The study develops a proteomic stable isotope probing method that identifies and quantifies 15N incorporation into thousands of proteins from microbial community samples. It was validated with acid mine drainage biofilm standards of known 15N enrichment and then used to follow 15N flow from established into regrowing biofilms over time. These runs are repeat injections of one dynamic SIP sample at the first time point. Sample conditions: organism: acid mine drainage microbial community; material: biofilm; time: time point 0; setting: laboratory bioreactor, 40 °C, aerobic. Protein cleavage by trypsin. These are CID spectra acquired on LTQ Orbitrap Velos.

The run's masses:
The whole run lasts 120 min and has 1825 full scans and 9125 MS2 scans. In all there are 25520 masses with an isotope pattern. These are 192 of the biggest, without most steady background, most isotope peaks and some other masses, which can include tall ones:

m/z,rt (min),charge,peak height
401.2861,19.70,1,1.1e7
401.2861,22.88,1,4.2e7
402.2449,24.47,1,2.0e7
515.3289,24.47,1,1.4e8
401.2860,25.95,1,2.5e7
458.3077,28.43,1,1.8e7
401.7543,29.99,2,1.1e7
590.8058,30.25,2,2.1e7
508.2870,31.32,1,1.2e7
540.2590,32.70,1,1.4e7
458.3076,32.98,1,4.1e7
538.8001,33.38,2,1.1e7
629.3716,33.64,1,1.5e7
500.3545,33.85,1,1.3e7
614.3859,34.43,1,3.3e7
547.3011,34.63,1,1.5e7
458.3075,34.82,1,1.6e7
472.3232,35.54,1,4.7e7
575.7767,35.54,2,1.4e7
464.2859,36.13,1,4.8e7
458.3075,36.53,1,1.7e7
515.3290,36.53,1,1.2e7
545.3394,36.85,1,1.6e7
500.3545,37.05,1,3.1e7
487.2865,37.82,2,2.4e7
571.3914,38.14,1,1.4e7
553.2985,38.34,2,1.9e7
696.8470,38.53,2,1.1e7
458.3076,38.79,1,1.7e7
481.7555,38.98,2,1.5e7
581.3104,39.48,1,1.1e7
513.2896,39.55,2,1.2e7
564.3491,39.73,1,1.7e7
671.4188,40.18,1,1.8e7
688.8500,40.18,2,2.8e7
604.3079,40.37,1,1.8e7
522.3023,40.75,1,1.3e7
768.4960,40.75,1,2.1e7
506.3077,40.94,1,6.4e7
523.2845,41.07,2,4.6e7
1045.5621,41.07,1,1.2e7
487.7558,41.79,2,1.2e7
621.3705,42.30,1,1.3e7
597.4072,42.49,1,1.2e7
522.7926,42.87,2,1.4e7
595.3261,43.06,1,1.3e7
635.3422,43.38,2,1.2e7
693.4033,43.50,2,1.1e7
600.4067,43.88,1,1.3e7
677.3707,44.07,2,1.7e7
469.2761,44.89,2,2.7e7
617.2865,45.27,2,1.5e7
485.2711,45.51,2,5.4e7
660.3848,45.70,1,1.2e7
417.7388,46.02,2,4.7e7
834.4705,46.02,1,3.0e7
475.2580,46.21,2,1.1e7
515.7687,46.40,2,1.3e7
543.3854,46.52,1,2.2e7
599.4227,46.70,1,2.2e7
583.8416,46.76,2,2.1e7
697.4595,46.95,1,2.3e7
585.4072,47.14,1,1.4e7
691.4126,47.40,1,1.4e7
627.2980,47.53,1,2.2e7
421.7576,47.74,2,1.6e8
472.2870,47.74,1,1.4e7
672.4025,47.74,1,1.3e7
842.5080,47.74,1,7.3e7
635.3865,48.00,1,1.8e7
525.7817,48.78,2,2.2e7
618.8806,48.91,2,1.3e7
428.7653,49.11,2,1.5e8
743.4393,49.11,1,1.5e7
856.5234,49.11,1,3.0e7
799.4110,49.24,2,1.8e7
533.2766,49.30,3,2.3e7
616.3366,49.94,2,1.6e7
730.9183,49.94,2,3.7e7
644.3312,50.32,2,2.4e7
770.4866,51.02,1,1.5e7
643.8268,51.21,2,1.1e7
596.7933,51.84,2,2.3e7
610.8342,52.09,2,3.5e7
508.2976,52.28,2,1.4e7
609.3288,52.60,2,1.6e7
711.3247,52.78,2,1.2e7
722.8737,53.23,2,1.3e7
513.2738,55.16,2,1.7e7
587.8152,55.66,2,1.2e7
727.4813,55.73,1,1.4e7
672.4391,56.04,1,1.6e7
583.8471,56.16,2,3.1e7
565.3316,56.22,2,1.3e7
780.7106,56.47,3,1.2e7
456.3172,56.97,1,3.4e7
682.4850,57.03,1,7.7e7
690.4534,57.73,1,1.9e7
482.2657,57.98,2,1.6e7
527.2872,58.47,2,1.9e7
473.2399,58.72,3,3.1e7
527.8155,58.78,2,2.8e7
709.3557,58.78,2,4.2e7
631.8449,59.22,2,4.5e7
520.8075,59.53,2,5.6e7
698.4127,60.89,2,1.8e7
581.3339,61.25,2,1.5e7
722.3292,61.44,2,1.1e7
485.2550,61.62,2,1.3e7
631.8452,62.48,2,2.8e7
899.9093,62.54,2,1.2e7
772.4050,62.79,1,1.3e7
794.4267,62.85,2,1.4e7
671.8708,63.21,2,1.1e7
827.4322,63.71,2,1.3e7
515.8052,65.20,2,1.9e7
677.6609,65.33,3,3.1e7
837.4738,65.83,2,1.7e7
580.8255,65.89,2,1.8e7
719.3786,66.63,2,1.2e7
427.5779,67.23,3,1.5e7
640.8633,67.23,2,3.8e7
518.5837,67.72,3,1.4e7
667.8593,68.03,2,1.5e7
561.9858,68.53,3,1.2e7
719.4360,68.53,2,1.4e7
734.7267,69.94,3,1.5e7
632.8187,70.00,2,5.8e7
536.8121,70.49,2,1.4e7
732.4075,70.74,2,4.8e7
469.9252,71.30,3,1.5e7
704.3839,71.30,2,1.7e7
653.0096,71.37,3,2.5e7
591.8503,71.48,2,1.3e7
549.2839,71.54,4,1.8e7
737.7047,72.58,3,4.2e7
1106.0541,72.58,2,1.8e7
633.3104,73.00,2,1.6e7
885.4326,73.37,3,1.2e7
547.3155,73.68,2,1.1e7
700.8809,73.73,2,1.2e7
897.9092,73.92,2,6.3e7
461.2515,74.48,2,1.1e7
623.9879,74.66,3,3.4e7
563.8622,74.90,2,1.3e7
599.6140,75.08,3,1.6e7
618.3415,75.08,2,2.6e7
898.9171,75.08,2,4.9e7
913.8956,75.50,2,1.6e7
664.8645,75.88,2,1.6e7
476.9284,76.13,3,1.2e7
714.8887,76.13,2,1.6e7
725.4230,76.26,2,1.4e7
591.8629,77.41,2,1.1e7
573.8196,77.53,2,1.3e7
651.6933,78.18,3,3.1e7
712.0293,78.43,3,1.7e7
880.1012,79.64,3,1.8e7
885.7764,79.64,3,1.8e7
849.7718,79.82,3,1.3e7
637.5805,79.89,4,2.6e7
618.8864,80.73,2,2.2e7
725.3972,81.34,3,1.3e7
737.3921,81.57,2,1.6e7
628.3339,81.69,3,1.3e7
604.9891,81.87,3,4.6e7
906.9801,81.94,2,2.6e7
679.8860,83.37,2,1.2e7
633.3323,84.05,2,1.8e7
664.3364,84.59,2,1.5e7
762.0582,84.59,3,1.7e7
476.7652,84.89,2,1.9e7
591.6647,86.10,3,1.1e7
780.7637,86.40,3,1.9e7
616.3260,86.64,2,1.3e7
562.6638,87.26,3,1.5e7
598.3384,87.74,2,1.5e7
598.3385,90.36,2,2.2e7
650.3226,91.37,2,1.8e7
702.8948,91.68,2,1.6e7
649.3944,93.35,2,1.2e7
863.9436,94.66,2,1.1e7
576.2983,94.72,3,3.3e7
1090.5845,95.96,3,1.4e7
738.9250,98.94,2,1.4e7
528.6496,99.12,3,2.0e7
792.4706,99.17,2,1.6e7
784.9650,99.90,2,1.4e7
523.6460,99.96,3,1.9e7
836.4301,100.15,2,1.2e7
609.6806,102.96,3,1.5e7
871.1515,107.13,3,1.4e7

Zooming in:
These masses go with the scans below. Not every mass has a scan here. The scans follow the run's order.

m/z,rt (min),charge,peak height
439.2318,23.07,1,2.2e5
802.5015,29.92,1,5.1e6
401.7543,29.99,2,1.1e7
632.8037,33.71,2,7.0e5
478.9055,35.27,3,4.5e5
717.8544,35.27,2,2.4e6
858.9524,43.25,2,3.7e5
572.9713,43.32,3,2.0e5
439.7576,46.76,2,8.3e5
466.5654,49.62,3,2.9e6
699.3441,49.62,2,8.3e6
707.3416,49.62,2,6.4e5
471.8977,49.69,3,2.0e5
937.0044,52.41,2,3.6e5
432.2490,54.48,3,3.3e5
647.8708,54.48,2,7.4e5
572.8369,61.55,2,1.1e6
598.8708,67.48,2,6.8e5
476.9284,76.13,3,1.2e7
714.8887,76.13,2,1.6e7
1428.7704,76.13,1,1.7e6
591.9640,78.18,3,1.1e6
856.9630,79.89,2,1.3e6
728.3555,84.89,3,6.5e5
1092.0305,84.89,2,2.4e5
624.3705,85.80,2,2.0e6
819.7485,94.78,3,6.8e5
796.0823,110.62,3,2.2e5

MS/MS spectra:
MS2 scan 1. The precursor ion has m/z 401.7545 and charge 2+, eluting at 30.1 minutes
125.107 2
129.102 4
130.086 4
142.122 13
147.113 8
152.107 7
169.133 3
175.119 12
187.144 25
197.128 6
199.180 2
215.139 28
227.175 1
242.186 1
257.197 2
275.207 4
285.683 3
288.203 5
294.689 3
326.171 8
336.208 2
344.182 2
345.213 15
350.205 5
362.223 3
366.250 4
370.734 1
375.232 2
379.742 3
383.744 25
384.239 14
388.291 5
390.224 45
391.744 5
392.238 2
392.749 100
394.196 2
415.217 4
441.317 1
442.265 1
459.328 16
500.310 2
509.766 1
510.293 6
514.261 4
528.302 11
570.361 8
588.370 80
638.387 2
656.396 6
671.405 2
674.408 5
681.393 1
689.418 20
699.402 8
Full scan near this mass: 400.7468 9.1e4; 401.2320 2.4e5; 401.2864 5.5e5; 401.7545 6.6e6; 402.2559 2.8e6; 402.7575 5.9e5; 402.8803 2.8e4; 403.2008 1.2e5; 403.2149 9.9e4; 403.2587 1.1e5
Plausible peptides:
1. LTEALKK (confidence 90%)
2. ITEAIKK (confidence 10%)
These differ only by I and L, which have the same mass.
Peak identities (top candidate):
| m/z | ion |
|---|---|
| 129.102 | y1-H2O |
| 130.086 | y1-NH3 |
| 147.113 | y1 |
| 187.144 | a2 |
| 197.128 | b2-H2O |
| 215.139 | b2 |
| 242.186 | internal LK |
| 257.197 | y2-H2O |
| 275.207 | y2 |
| 285.683 | y5-H2O(2+) |
| 294.689 | y5(2+) |
| 326.171 | b3-H2O |
| 336.208 | y6-H2O(2+) |
| 344.182 | b3 |
| 345.213 | y6(2+) |
| 388.291 | y3 |
| 392.749 | precursor-H2O(2+) |
| 415.217 | b4 |
| 441.317 | y4-H2O |
| 442.265 | internal EALK |
| 459.328 | y4 |
| 500.310 | a5 |
| 510.293 | b5-H2O |
| 528.302 | b5 |
| 570.361 | y5-H2O |
| 588.370 | y5 |
| 638.387 | b6-H2O |
| 656.396 | b6 |
| 671.405 | y6-H2O |
| 689.418 | y6 |

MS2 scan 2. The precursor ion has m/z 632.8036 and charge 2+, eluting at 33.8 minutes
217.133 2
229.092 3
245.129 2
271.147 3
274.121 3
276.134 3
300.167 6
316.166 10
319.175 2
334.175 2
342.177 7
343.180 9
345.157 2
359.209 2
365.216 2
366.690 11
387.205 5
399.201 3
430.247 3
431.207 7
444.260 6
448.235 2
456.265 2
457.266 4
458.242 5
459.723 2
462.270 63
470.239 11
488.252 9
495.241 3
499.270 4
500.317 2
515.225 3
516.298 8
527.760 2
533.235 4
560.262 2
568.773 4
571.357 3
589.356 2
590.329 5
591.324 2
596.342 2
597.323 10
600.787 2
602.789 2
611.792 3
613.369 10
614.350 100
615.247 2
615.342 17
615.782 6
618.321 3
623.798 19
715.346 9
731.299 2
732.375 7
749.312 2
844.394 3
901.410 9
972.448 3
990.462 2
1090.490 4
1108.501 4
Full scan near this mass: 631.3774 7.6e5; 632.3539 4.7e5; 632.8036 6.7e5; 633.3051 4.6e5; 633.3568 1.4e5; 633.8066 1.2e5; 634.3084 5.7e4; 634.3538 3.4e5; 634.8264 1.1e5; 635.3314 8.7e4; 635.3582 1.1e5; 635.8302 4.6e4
Plausible peptides:
1. AGFAGESQ(+0.98)ANRR (confidence 98%)
Peak identities:
| m/z | ion |
|---|---|
| 276.134 | b3 |
| 366.690 | y6(2+) |
| 431.207 | y7(2+) |
| 459.723 | y8(2+) |
| 495.241 | y9(2+) |
| 499.270 | y4-NH3 |
| 515.225 | b6-H2O |
| 516.298 | y4 |
| 533.235 | b6 |
| 560.262 | y10-NH3(2+) |
| 568.773 | y10(2+) |
| 623.798 | precursor-H2O(2+) |
| 715.346 | y6-NH3 |
| 731.299 | b8-H2O |
| 732.375 | y6 |
| 749.312 | b8 |
| 844.394 | y7-NH3 |
| 901.410 | y8-NH3 |
| 972.448 | y9-NH3 |
| 1090.490 | b11 |

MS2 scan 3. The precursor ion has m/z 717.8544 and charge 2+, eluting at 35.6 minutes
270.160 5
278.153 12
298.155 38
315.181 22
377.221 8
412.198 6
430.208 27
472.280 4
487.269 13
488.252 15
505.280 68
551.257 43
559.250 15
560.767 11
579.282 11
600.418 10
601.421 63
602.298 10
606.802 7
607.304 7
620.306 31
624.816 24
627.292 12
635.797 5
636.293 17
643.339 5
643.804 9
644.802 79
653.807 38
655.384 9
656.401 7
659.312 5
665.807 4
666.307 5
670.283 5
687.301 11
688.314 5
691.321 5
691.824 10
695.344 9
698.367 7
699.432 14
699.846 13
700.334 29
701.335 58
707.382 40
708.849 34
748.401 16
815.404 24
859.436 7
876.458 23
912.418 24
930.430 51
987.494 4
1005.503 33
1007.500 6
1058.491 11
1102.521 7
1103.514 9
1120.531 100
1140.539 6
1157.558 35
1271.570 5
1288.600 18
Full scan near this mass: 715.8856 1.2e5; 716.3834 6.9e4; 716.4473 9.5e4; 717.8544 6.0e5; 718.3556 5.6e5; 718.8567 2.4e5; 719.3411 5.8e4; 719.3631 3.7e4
Plausible peptides:
1. WKDEQKDQVMK (confidence 99%)
Peak identities:
| m/z | ion |
|---|---|
| 278.153 | y2 |
| 298.155 | b2-NH3 |
| 315.181 | b2 |
| 377.221 | y3 |
| 412.198 | b3-H2O |
| 430.208 | b3 |
| 487.269 | y4-H2O |
| 488.252 | y4-NH3 |
| 505.280 | y4 |
| 559.250 | b4 |
| 560.767 | y9(2+) |
| 579.282 | b9(2+) |
| 602.298 | y5-H2O |
| 620.306 | y5 |
| 624.816 | y10(2+) |
| 635.797 | b10-H2O(2+) |
| 636.293 | b10-NH3(2+) |
| 644.802 | b10(2+) |
| 670.283 | b5-NH3 |
| 708.849 | precursor-H2O(2+) |
| 748.401 | y6 |
| 815.404 | b6 |
| 859.436 | y7-NH3 |
| 876.458 | y7 |
| 912.418 | b7-H2O |
| 930.430 | b7 |
| 987.494 | y8-H2O |
| 1005.503 | y8 |
| 1058.491 | b8 |
| 1102.521 | y9-H2O |
| 1120.531 | y9 |
| 1140.539 | b9-NH3 |
| 1157.558 | b9 |
| 1271.570 | b10-NH3 |
| 1288.600 | b10 |

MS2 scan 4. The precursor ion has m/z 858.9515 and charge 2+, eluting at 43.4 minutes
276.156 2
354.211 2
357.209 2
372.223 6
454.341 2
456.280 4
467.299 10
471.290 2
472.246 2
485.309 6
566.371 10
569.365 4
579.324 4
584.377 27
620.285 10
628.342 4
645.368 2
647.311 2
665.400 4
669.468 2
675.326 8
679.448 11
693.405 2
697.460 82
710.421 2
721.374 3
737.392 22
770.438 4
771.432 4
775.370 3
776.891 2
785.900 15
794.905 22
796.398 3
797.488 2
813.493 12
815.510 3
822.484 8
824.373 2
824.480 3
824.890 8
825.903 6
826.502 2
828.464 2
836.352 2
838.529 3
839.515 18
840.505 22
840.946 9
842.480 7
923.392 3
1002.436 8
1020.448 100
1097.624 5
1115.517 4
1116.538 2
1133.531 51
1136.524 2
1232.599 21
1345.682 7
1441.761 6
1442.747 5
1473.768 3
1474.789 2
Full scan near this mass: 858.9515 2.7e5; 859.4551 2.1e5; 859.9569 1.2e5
Plausible peptides:
1. KN(+0.98)KLVLPSSEGTGEEK (confidence 99%)
Peak identities:
| m/z | ion |
|---|---|
| 276.156 | y2 |
| 354.211 | b3-H2O |
| 372.223 | b3 |
| 454.341 | internal KLVL |
| 456.280 | internal N(+0.98)KLV |
| 467.299 | b4-H2O |
| 485.309 | b4 |
| 566.371 | b5-H2O |
| 584.377 | b5 |
| 620.285 | y6 |
| 628.342 | b12(2+) |
| 669.468 | a6 |
| 679.448 | b6-H2O |
| 697.460 | b6 |
| 721.374 | b14(2+) |
| 737.392 | y14(2+) |
| 776.891 | b15-H2O(2+) |
| 785.900 | b15(2+) |
| 794.905 | y15(2+) |
| 836.352 | y8 |
| 923.392 | y9 |
| 1002.436 | y10-H2O |
| 1020.448 | y10 |
| 1097.624 | b10 |
| 1115.517 | y11-H2O |
| 1133.531 | y11 |
| 1232.599 | y12 |
| 1345.682 | y13 |
| 1441.761 | b14 |
| 1473.768 | y14 |

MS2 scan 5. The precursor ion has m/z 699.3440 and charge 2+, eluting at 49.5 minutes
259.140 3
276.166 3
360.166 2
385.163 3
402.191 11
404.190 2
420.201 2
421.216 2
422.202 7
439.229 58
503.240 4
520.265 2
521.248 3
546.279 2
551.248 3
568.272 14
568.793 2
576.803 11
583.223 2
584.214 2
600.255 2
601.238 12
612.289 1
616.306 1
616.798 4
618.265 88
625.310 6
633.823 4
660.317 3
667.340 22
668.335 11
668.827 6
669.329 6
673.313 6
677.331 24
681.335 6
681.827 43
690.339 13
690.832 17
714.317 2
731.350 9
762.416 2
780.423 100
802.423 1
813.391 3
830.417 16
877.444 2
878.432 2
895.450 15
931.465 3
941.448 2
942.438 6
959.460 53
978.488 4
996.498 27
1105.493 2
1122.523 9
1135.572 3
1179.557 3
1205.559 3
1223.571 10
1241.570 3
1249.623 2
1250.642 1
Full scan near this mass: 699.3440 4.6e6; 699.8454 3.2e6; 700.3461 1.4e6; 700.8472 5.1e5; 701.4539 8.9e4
Plausible peptides:
1. MNRTDIVEYTR (confidence 99%)
Peak identities:
| m/z | ion |
|---|---|
| 259.140 | y2-NH3 |
| 276.166 | y2 |
| 385.163 | b3-NH3 |
| 402.191 | b3 |
| 421.216 | y3-H2O |
| 422.202 | y3-NH3 |
| 439.229 | y3 |
| 503.240 | b4 |
| 551.248 | y4-NH3 |
| 568.272 | y4 |
| 576.803 | y9(2+) |
| 600.255 | b5-H2O |
| 601.238 | b5-NH3 |
| 612.289 | b10(2+) |
| 618.265 | b5 |
| 625.310 | y10-NH3(2+) |
| 633.823 | y10(2+) |
| 667.340 | y5 |
| 690.339 | precursor-H2O(2+) |
| 690.832 | precursor-NH3(2+) |
| 714.317 | b6-NH3 |
| 731.350 | b6 |
| 762.416 | y6-H2O |
| 780.423 | y6 |
| 802.423 | a7 |
| 813.391 | b7-NH3 |
| 830.417 | b7 |
| 877.444 | y7-H2O |
| 878.432 | y7-NH3 |
| 895.450 | y7 |
| 931.465 | a8 |
| 941.448 | b8-H2O |
| 942.438 | b8-NH3 |
| 959.460 | b8 |
| 978.488 | y8-H2O |
| 996.498 | y8 |
| 1105.493 | b9-NH3 |
| 1122.523 | b9 |
| 1135.572 | y9-NH3 |
| 1205.559 | b10-H2O |
| 1223.571 | b10 |
| 1249.623 | y10-NH3 |

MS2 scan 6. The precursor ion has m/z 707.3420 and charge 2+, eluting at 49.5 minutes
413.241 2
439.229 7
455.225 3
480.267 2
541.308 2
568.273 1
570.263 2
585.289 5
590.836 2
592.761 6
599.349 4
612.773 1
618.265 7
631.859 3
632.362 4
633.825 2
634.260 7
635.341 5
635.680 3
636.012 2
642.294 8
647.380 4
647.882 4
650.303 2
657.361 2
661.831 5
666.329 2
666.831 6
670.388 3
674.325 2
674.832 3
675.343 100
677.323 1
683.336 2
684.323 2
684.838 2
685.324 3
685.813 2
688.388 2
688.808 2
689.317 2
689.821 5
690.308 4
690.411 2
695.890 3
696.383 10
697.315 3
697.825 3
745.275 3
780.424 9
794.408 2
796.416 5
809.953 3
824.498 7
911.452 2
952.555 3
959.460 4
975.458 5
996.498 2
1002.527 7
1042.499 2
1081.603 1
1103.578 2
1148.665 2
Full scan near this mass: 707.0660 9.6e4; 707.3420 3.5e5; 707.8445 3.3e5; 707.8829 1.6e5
Compared with scan 5, the neutral mass is about 16.00 Da heavier. The peaks in common include that scan's y3, y4, y6, y8 and y10(2+). Moved by the same mass: that scan's b5 to 634.260, b8 to 975.458.
Plausible peptides:
1. M(+15.99)NRTDIVEYTR (confidence 90%)
Peak identities:
| m/z | ion |
|---|---|
| 439.229 | y3 |
| 568.273 | y4 |
| 570.263 | b5-CH4SO |
| 633.825 | y10(2+) |
| 634.260 | b5 |
| 675.343 | precursor-CH4SO(2+) |
| 780.424 | y6 |
| 911.452 | b8-CH4SO |
| 975.458 | b8 |
| 996.498 | y8 |

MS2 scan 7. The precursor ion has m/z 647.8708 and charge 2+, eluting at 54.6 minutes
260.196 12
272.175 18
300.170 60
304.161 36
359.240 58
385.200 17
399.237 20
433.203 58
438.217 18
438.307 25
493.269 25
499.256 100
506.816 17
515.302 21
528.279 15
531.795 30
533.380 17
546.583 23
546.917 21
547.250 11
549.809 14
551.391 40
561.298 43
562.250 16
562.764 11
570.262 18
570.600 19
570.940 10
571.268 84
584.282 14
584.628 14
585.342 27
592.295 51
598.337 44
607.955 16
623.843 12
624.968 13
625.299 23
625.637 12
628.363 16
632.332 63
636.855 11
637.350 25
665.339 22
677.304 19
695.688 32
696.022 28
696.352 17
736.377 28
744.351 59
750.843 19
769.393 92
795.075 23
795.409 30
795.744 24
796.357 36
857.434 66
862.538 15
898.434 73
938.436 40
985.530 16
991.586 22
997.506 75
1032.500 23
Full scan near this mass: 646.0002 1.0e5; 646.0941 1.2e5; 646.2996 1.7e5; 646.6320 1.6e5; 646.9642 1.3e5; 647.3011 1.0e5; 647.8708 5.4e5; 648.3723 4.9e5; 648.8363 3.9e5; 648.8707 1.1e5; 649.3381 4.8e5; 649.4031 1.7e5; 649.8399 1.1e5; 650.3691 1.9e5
Plausible peptides:
1. VPIKLVPDEER (confidence 99%)
Peak identities:
| m/z | ion |
|---|---|
| 304.161 | y2 |
| 433.203 | y3 |
| 438.307 | b4 |
| 493.269 | y8(2+) |
| 533.380 | b5-H2O |
| 549.809 | y9(2+) |
| 551.391 | b5 |
| 598.337 | y10(2+) |
| 744.351 | y6 |
| 857.434 | y7 |
| 862.538 | b8 |
| 985.530 | y8 |
| 991.586 | b9 |

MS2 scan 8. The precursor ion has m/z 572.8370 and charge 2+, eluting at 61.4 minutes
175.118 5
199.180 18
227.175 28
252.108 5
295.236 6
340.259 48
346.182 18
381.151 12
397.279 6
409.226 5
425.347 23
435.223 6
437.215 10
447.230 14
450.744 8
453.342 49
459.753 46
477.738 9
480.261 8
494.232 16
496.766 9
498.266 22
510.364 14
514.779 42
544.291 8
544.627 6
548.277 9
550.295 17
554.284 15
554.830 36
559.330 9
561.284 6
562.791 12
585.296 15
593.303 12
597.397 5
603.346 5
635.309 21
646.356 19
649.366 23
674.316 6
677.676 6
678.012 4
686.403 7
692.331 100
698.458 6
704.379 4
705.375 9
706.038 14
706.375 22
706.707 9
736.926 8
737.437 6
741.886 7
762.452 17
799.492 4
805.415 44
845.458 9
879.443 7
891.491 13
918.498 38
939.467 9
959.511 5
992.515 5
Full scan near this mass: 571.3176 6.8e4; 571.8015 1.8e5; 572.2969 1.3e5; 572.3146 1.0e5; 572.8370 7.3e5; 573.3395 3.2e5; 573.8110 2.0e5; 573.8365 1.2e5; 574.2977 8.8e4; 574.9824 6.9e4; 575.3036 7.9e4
Plausible peptides:
1. ILLIGSTTGNR (confidence 99%)
Peak identities:
| m/z | ion |
|---|---|
| 175.118 | y1 |
| 199.180 | a2 |
| 227.175 | b2 |
| 340.259 | b3 |
| 346.182 | y3 |
| 397.279 | internal LLIG |
| 425.347 | a4 |
| 447.230 | y4 |
| 450.744 | y9-H2O(2+) |
| 453.342 | b4 |
| 459.753 | y9(2+) |
| 510.364 | b5 |
| 548.277 | y5 |
| 597.397 | b6 |
| 635.309 | y6 |
| 674.316 | y7-H2O |
| 692.331 | y7 |
| 799.492 | b8 |
| 805.415 | y8 |
| 918.498 | y9 |

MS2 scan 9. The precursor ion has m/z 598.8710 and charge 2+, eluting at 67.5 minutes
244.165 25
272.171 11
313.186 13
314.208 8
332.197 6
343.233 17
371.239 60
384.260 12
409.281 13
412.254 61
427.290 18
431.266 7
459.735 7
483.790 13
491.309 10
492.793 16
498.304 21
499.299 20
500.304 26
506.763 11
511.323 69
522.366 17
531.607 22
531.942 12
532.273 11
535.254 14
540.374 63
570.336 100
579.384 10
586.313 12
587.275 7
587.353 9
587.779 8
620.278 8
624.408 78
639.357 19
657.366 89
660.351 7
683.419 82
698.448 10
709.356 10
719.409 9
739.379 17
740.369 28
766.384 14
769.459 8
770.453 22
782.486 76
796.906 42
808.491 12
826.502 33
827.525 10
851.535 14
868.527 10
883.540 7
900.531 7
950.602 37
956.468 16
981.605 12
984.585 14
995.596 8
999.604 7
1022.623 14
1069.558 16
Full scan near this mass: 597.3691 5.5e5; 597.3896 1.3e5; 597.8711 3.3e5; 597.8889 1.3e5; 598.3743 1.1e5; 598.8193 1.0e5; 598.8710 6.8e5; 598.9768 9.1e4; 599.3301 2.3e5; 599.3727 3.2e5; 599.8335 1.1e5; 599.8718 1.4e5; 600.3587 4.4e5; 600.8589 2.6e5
Plausible peptides:
1. VITLLGTQPVR (confidence 99%)
Peak identities:
| m/z | ion |
|---|---|
| 314.208 | b3 |
| 371.239 | y3 |
| 409.281 | b4-H2O |
| 427.290 | b4 |
| 483.790 | y9-H2O(2+) |
| 492.793 | y9(2+) |
| 499.299 | y4 |
| 522.366 | b5-H2O |
| 540.374 | b5 |
| 579.384 | b6-H2O |
| 639.357 | y6-H2O |
| 657.366 | y6 |
| 698.448 | b7 |
| 770.453 | y7 |
| 808.491 | b8-H2O |
| 826.502 | b8 |
| 883.540 | y8 |
| 984.585 | y9 |
| 1022.623 | b10 |

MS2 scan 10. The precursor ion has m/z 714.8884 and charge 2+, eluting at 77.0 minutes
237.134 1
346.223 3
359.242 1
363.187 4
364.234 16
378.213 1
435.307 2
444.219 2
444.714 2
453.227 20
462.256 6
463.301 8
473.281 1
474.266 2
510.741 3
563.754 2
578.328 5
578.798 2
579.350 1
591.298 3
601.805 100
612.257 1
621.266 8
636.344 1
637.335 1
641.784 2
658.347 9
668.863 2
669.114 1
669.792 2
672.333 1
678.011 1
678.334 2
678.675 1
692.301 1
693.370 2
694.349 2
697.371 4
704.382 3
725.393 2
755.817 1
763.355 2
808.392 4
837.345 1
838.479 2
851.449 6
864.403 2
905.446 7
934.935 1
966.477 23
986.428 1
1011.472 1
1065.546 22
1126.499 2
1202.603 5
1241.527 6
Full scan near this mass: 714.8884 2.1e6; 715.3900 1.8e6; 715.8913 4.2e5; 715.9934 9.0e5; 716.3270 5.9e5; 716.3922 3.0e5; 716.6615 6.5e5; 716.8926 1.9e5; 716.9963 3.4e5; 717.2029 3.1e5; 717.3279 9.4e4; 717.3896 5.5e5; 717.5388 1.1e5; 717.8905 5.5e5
Plausible peptides:
1. ILHVDFLEVSEK (confidence 99%)
Peak identities:
| m/z | ion |
|---|---|
| 237.134 | internal HV |
| 346.223 | b3-H2O |
| 363.187 | y3 |
| 364.234 | b3 |
| 435.307 | a4 |
| 462.256 | y4 |
| 463.301 | b4 |
| 578.328 | b5 |
| 591.298 | y5 |
| 601.805 | y10(2+) |
| 658.347 | y11(2+) |
| 704.382 | y6 |
| 725.393 | b6 |
| 838.479 | b7 |
| 851.449 | y7 |
| 966.477 | y8 |
| 1065.546 | y9 |
| 1202.603 | y10 |

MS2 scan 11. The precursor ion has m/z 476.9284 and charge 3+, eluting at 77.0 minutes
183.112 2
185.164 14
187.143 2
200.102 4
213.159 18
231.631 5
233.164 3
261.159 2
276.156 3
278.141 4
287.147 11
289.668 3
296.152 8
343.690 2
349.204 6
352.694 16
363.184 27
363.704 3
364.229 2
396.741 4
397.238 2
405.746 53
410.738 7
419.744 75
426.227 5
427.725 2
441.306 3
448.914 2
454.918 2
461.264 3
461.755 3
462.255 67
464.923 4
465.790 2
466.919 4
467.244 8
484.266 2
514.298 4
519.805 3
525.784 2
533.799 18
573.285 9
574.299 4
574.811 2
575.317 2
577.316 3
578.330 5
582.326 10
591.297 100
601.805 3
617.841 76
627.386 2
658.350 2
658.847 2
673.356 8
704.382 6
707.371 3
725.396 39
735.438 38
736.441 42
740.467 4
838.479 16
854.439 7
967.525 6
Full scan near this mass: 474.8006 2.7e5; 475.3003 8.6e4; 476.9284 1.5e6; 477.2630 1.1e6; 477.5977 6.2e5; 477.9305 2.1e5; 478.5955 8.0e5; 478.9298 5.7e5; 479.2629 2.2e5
Same neutral mass as scan 10, at another charge and at about the same time. Shared peaks include that scan's b6, b7, y3, y4, y5, y6, y10(2+) and y11(2+).
Plausible peptides:
1. ILHVDFLEVSEK (confidence 99%)
Peak identities:
| m/z | ion |
|---|---|
| 231.631 | y4(2+) |
| 233.164 | internal FL-CO |
| 261.159 | internal FL |
| 276.156 | y2 |
| 287.147 | y5-H2O(2+) |
| 289.668 | b5(2+) |
| 296.152 | y5(2+) |
| 343.690 | y6-H2O(2+) |
| 352.694 | y6(2+) |
| 363.184 | y3 |
| 410.738 | b7-H2O(2+) |
| 419.744 | b7(2+) |
| 426.227 | y7(2+) |
| 462.255 | y4 |
| 484.266 | b8(2+) |
| 533.799 | b9(2+) |
| 573.285 | y5-H2O |
| 577.316 | b10(2+) |
| 578.330 | b5 |
| 591.297 | y5 |
| 601.805 | y10(2+) |
| 658.350 | y11(2+) |
| 658.847 | y11(2+) iso1 |
| 704.382 | y6 |
| 725.396 | b6 |
| 838.479 | b7 |
| 967.525 | b8 |

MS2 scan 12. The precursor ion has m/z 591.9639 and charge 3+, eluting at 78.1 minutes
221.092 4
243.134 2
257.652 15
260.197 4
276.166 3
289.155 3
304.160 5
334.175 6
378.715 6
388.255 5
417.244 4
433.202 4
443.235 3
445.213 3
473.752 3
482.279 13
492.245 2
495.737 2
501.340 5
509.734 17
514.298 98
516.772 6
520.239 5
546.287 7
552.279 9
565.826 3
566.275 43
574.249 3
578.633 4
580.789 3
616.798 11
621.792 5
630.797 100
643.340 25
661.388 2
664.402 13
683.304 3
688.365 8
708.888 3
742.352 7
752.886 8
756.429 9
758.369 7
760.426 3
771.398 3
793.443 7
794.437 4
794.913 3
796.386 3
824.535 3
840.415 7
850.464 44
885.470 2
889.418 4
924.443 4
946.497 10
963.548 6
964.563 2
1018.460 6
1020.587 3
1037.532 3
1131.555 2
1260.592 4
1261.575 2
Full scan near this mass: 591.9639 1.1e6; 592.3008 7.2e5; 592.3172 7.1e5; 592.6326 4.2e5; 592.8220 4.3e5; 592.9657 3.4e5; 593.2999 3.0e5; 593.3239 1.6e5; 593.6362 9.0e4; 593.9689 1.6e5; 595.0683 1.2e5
Plausible peptides:
1. GQ(+0.98)YGHVVFELEPLER (confidence 85%)
Peak identities:
| m/z | ion |
|---|---|
| 221.092 | internal YG |
| 243.134 | internal EL |
| 257.652 | y4(2+) |
| 304.160 | y2 |
| 378.715 | y6(2+) |
| 417.244 | y3 |
| 443.235 | y7(2+) |
| 445.213 | b8(2+) |
| 509.734 | b9(2+) |
| 514.298 | y4 |
| 516.772 | y8(2+) |
| 566.275 | b10(2+) |
| 621.792 | b11-H2O(2+) |
| 630.797 | b11(2+) |
| 643.340 | y5 |
| 742.352 | b7 |
| 756.429 | y6 |
| 885.470 | y7 |
| 889.418 | b8 |
| 1018.460 | b9 |
| 1131.555 | b10 |
| 1260.592 | b11 |

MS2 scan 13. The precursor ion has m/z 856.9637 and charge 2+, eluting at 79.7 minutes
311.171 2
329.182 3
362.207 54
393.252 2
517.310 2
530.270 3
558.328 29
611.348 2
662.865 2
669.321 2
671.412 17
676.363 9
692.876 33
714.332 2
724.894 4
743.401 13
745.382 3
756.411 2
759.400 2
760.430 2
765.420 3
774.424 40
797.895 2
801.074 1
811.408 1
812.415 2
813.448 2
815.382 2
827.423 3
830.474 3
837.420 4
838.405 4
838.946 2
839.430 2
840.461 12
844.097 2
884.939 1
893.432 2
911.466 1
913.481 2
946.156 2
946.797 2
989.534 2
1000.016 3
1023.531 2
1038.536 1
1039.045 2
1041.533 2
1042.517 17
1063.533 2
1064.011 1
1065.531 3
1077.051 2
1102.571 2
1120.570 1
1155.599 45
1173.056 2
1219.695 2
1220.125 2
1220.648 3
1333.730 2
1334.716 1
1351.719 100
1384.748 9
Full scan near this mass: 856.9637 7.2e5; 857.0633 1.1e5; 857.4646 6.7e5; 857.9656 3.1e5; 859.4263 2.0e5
Plausible peptides:
1. AGVTPGKGGSTELPVPVF (confidence 99%)
Peak identities:
| m/z | ion |
|---|---|
| 311.171 | b4-H2O |
| 329.182 | b4 |
| 362.207 | y3 |
| 393.252 | internal PVPV |
| 558.328 | y5 |
| 611.348 | b7 |
| 671.412 | y6 |
| 676.363 | b15(2+) |
| 692.876 | y14(2+) |
| 724.894 | b16(2+) |
| 743.401 | y15(2+) |
| 765.420 | b17-H2O(2+) |
| 774.424 | b17(2+) |
| 913.481 | b11 |
| 1042.517 | b12 |
| 1102.571 | y11 |
| 1155.599 | b13 |
| 1351.719 | b15 |
| 1384.748 | y14 |

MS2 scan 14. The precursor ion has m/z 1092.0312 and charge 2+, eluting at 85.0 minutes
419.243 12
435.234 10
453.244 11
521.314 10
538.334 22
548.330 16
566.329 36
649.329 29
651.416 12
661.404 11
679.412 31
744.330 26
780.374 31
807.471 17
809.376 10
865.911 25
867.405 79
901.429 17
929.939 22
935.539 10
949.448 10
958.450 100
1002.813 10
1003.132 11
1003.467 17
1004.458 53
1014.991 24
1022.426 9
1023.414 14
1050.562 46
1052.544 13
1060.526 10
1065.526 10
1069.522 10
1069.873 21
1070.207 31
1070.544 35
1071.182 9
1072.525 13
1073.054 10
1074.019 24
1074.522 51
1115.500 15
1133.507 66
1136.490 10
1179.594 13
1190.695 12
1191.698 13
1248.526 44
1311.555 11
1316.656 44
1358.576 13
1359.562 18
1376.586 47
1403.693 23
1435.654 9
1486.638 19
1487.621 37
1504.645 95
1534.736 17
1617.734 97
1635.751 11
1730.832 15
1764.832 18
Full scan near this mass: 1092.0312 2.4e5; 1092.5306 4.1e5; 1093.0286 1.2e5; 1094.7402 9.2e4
Plausible peptides:
1. GPLGGAIIQQDEHSMTEMLR (confidence 99%)
Peak identities:
| m/z | ion |
|---|---|
| 419.243 | y3 |
| 435.234 | b6-H2O |
| 453.244 | b6 |
| 538.334 | a7 |
| 566.329 | b7 |
| 649.329 | y5 |
| 651.416 | a8 |
| 661.404 | b8-H2O |
| 679.412 | b8 |
| 780.374 | y6 |
| 807.471 | b9 |
| 809.376 | y13(2+) |
| 865.911 | y14(2+) |
| 867.405 | y7 |
| 901.429 | y15(2+) |
| 929.939 | y16(2+) |
| 935.539 | b10 |
| 949.448 | y17-H2O(2+) |
| 958.450 | y17(2+) |
| 1004.458 | y8 |
| 1014.991 | y18(2+) |
| 1050.562 | b11 |
| 1115.500 | y9-H2O |
| 1133.507 | y9 |
| 1179.594 | b12 |
| 1248.526 | y10 |
| 1316.656 | b13 |
| 1358.576 | y11-H2O |
| 1359.562 | y11-NH3 |
| 1376.586 | y11 |
| 1403.693 | b14 |
| 1486.638 | y12-H2O |
| 1487.621 | y12-NH3 |
| 1504.645 | y12 |
| 1534.736 | b15 |
| 1617.734 | y13 |
| 1635.751 | b16 |
| 1730.832 | y14 |
| 1764.832 | b17 |

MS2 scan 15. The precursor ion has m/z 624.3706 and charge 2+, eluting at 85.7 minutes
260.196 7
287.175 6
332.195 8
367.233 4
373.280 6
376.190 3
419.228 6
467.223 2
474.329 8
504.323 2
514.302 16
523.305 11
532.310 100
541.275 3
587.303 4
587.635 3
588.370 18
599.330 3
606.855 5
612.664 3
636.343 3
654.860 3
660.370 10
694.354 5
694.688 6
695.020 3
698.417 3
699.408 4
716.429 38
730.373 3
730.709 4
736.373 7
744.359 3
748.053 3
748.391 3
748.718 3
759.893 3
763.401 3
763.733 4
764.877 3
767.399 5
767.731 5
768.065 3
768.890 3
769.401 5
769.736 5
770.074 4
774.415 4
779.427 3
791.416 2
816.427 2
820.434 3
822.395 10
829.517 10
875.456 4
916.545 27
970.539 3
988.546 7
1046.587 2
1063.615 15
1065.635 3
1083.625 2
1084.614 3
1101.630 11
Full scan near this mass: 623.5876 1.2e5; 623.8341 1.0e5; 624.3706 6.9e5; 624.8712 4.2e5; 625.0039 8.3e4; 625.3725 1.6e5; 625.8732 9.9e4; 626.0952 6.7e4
Plausible peptides:
1. ALFSLQNTILK (confidence 99%)
Peak identities:
| m/z | ion |
|---|---|
| 260.196 | y2 |
| 332.195 | b3 |
| 373.280 | y3 |
| 419.228 | b4 |
| 474.329 | y4 |
| 514.302 | b5-H2O |
| 523.305 | y9-H2O(2+) |
| 532.310 | b5 |
| 588.370 | y5 |
| 660.370 | b6 |
| 698.417 | y6-H2O |
| 699.408 | y6-NH3 |
| 716.429 | y6 |
| 774.415 | b7 |
| 829.517 | y7 |
| 875.456 | b8 |
| 916.545 | y8 |
| 970.539 | b9-H2O |
| 988.546 | b9 |
| 1046.587 | y9-NH3 |
| 1063.615 | y9 |
| 1083.625 | b10-H2O |
| 1101.630 | b10 |

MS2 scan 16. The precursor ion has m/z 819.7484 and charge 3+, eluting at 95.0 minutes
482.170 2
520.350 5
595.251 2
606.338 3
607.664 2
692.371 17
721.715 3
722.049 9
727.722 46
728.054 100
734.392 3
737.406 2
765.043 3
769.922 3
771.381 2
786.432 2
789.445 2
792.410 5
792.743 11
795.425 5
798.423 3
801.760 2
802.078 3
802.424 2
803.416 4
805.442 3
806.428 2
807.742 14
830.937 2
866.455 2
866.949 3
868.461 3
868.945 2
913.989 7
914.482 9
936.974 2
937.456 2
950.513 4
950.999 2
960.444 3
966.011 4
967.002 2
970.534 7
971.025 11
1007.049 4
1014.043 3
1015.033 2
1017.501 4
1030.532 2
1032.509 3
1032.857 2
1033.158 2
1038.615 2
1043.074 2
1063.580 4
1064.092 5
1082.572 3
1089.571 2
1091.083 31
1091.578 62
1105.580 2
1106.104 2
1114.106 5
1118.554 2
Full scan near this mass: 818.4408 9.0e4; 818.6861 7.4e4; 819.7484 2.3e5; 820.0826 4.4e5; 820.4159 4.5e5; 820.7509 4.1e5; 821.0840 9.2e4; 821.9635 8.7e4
Plausible peptides:
1. Q(+0.98)M(+15.99)PGSLDQALAALEKDHDFLLK (confidence 50%)
Peak identities:
| m/z | ion |
|---|---|
| 520.350 | y4 |
| 727.722 | y20(3+) |
| 728.054 | y20(3+) iso1 |
| 913.989 | y16(2+) |
| 914.482 | y16(2+) iso1 |
| 960.444 | b18-H2O(2+) |
| 970.534 | y17(2+) |
| 1014.043 | y18(2+) |
| 1082.572 | y20-NH3(2+) |
| 1091.083 | y20(2+) |
| 1091.578 | y20(2+) iso1 |

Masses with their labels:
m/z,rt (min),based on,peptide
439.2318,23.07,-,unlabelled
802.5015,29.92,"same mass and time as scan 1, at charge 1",LTEALKK
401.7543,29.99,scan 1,LTEALKK
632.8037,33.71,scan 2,AGFAGESQ(+0.98)ANRR
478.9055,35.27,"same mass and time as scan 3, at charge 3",WKDEQKDQVMK
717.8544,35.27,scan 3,WKDEQKDQVMK
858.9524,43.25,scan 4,KN(+0.98)KLVLPSSEGTGEEK
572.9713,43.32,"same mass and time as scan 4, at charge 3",KN(+0.98)KLVLPSSEGTGEEK
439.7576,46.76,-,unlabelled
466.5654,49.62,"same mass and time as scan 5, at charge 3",MNRTDIVEYTR
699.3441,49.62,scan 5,MNRTDIVEYTR
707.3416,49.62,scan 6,M(+15.99)NRTDIVEYTR
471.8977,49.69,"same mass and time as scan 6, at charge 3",M(+15.99)NRTDIVEYTR
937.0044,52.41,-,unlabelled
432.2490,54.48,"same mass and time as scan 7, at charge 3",VPIKLVPDEER
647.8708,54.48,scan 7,VPIKLVPDEER
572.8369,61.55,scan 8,ILLIGSTTGNR
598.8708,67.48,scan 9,VITLLGTQPVR
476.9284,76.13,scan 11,ILHVDFLEVSEK
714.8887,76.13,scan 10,ILHVDFLEVSEK
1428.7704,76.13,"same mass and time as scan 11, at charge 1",ILHVDFLEVSEK
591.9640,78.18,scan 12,GQ(+0.98)YGHVVFELEPLER
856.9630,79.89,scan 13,AGVTPGKGGSTELPVPVF
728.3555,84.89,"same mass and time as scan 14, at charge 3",GPLGGAIIQQDEHSMTEMLR
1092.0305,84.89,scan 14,GPLGGAIIQQDEHSMTEMLR
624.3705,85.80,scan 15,ALFSLQNTILK
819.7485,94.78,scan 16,Q(+0.98)M(+15.99)PGSLDQALAALEKDHDFLLK (only a guess)
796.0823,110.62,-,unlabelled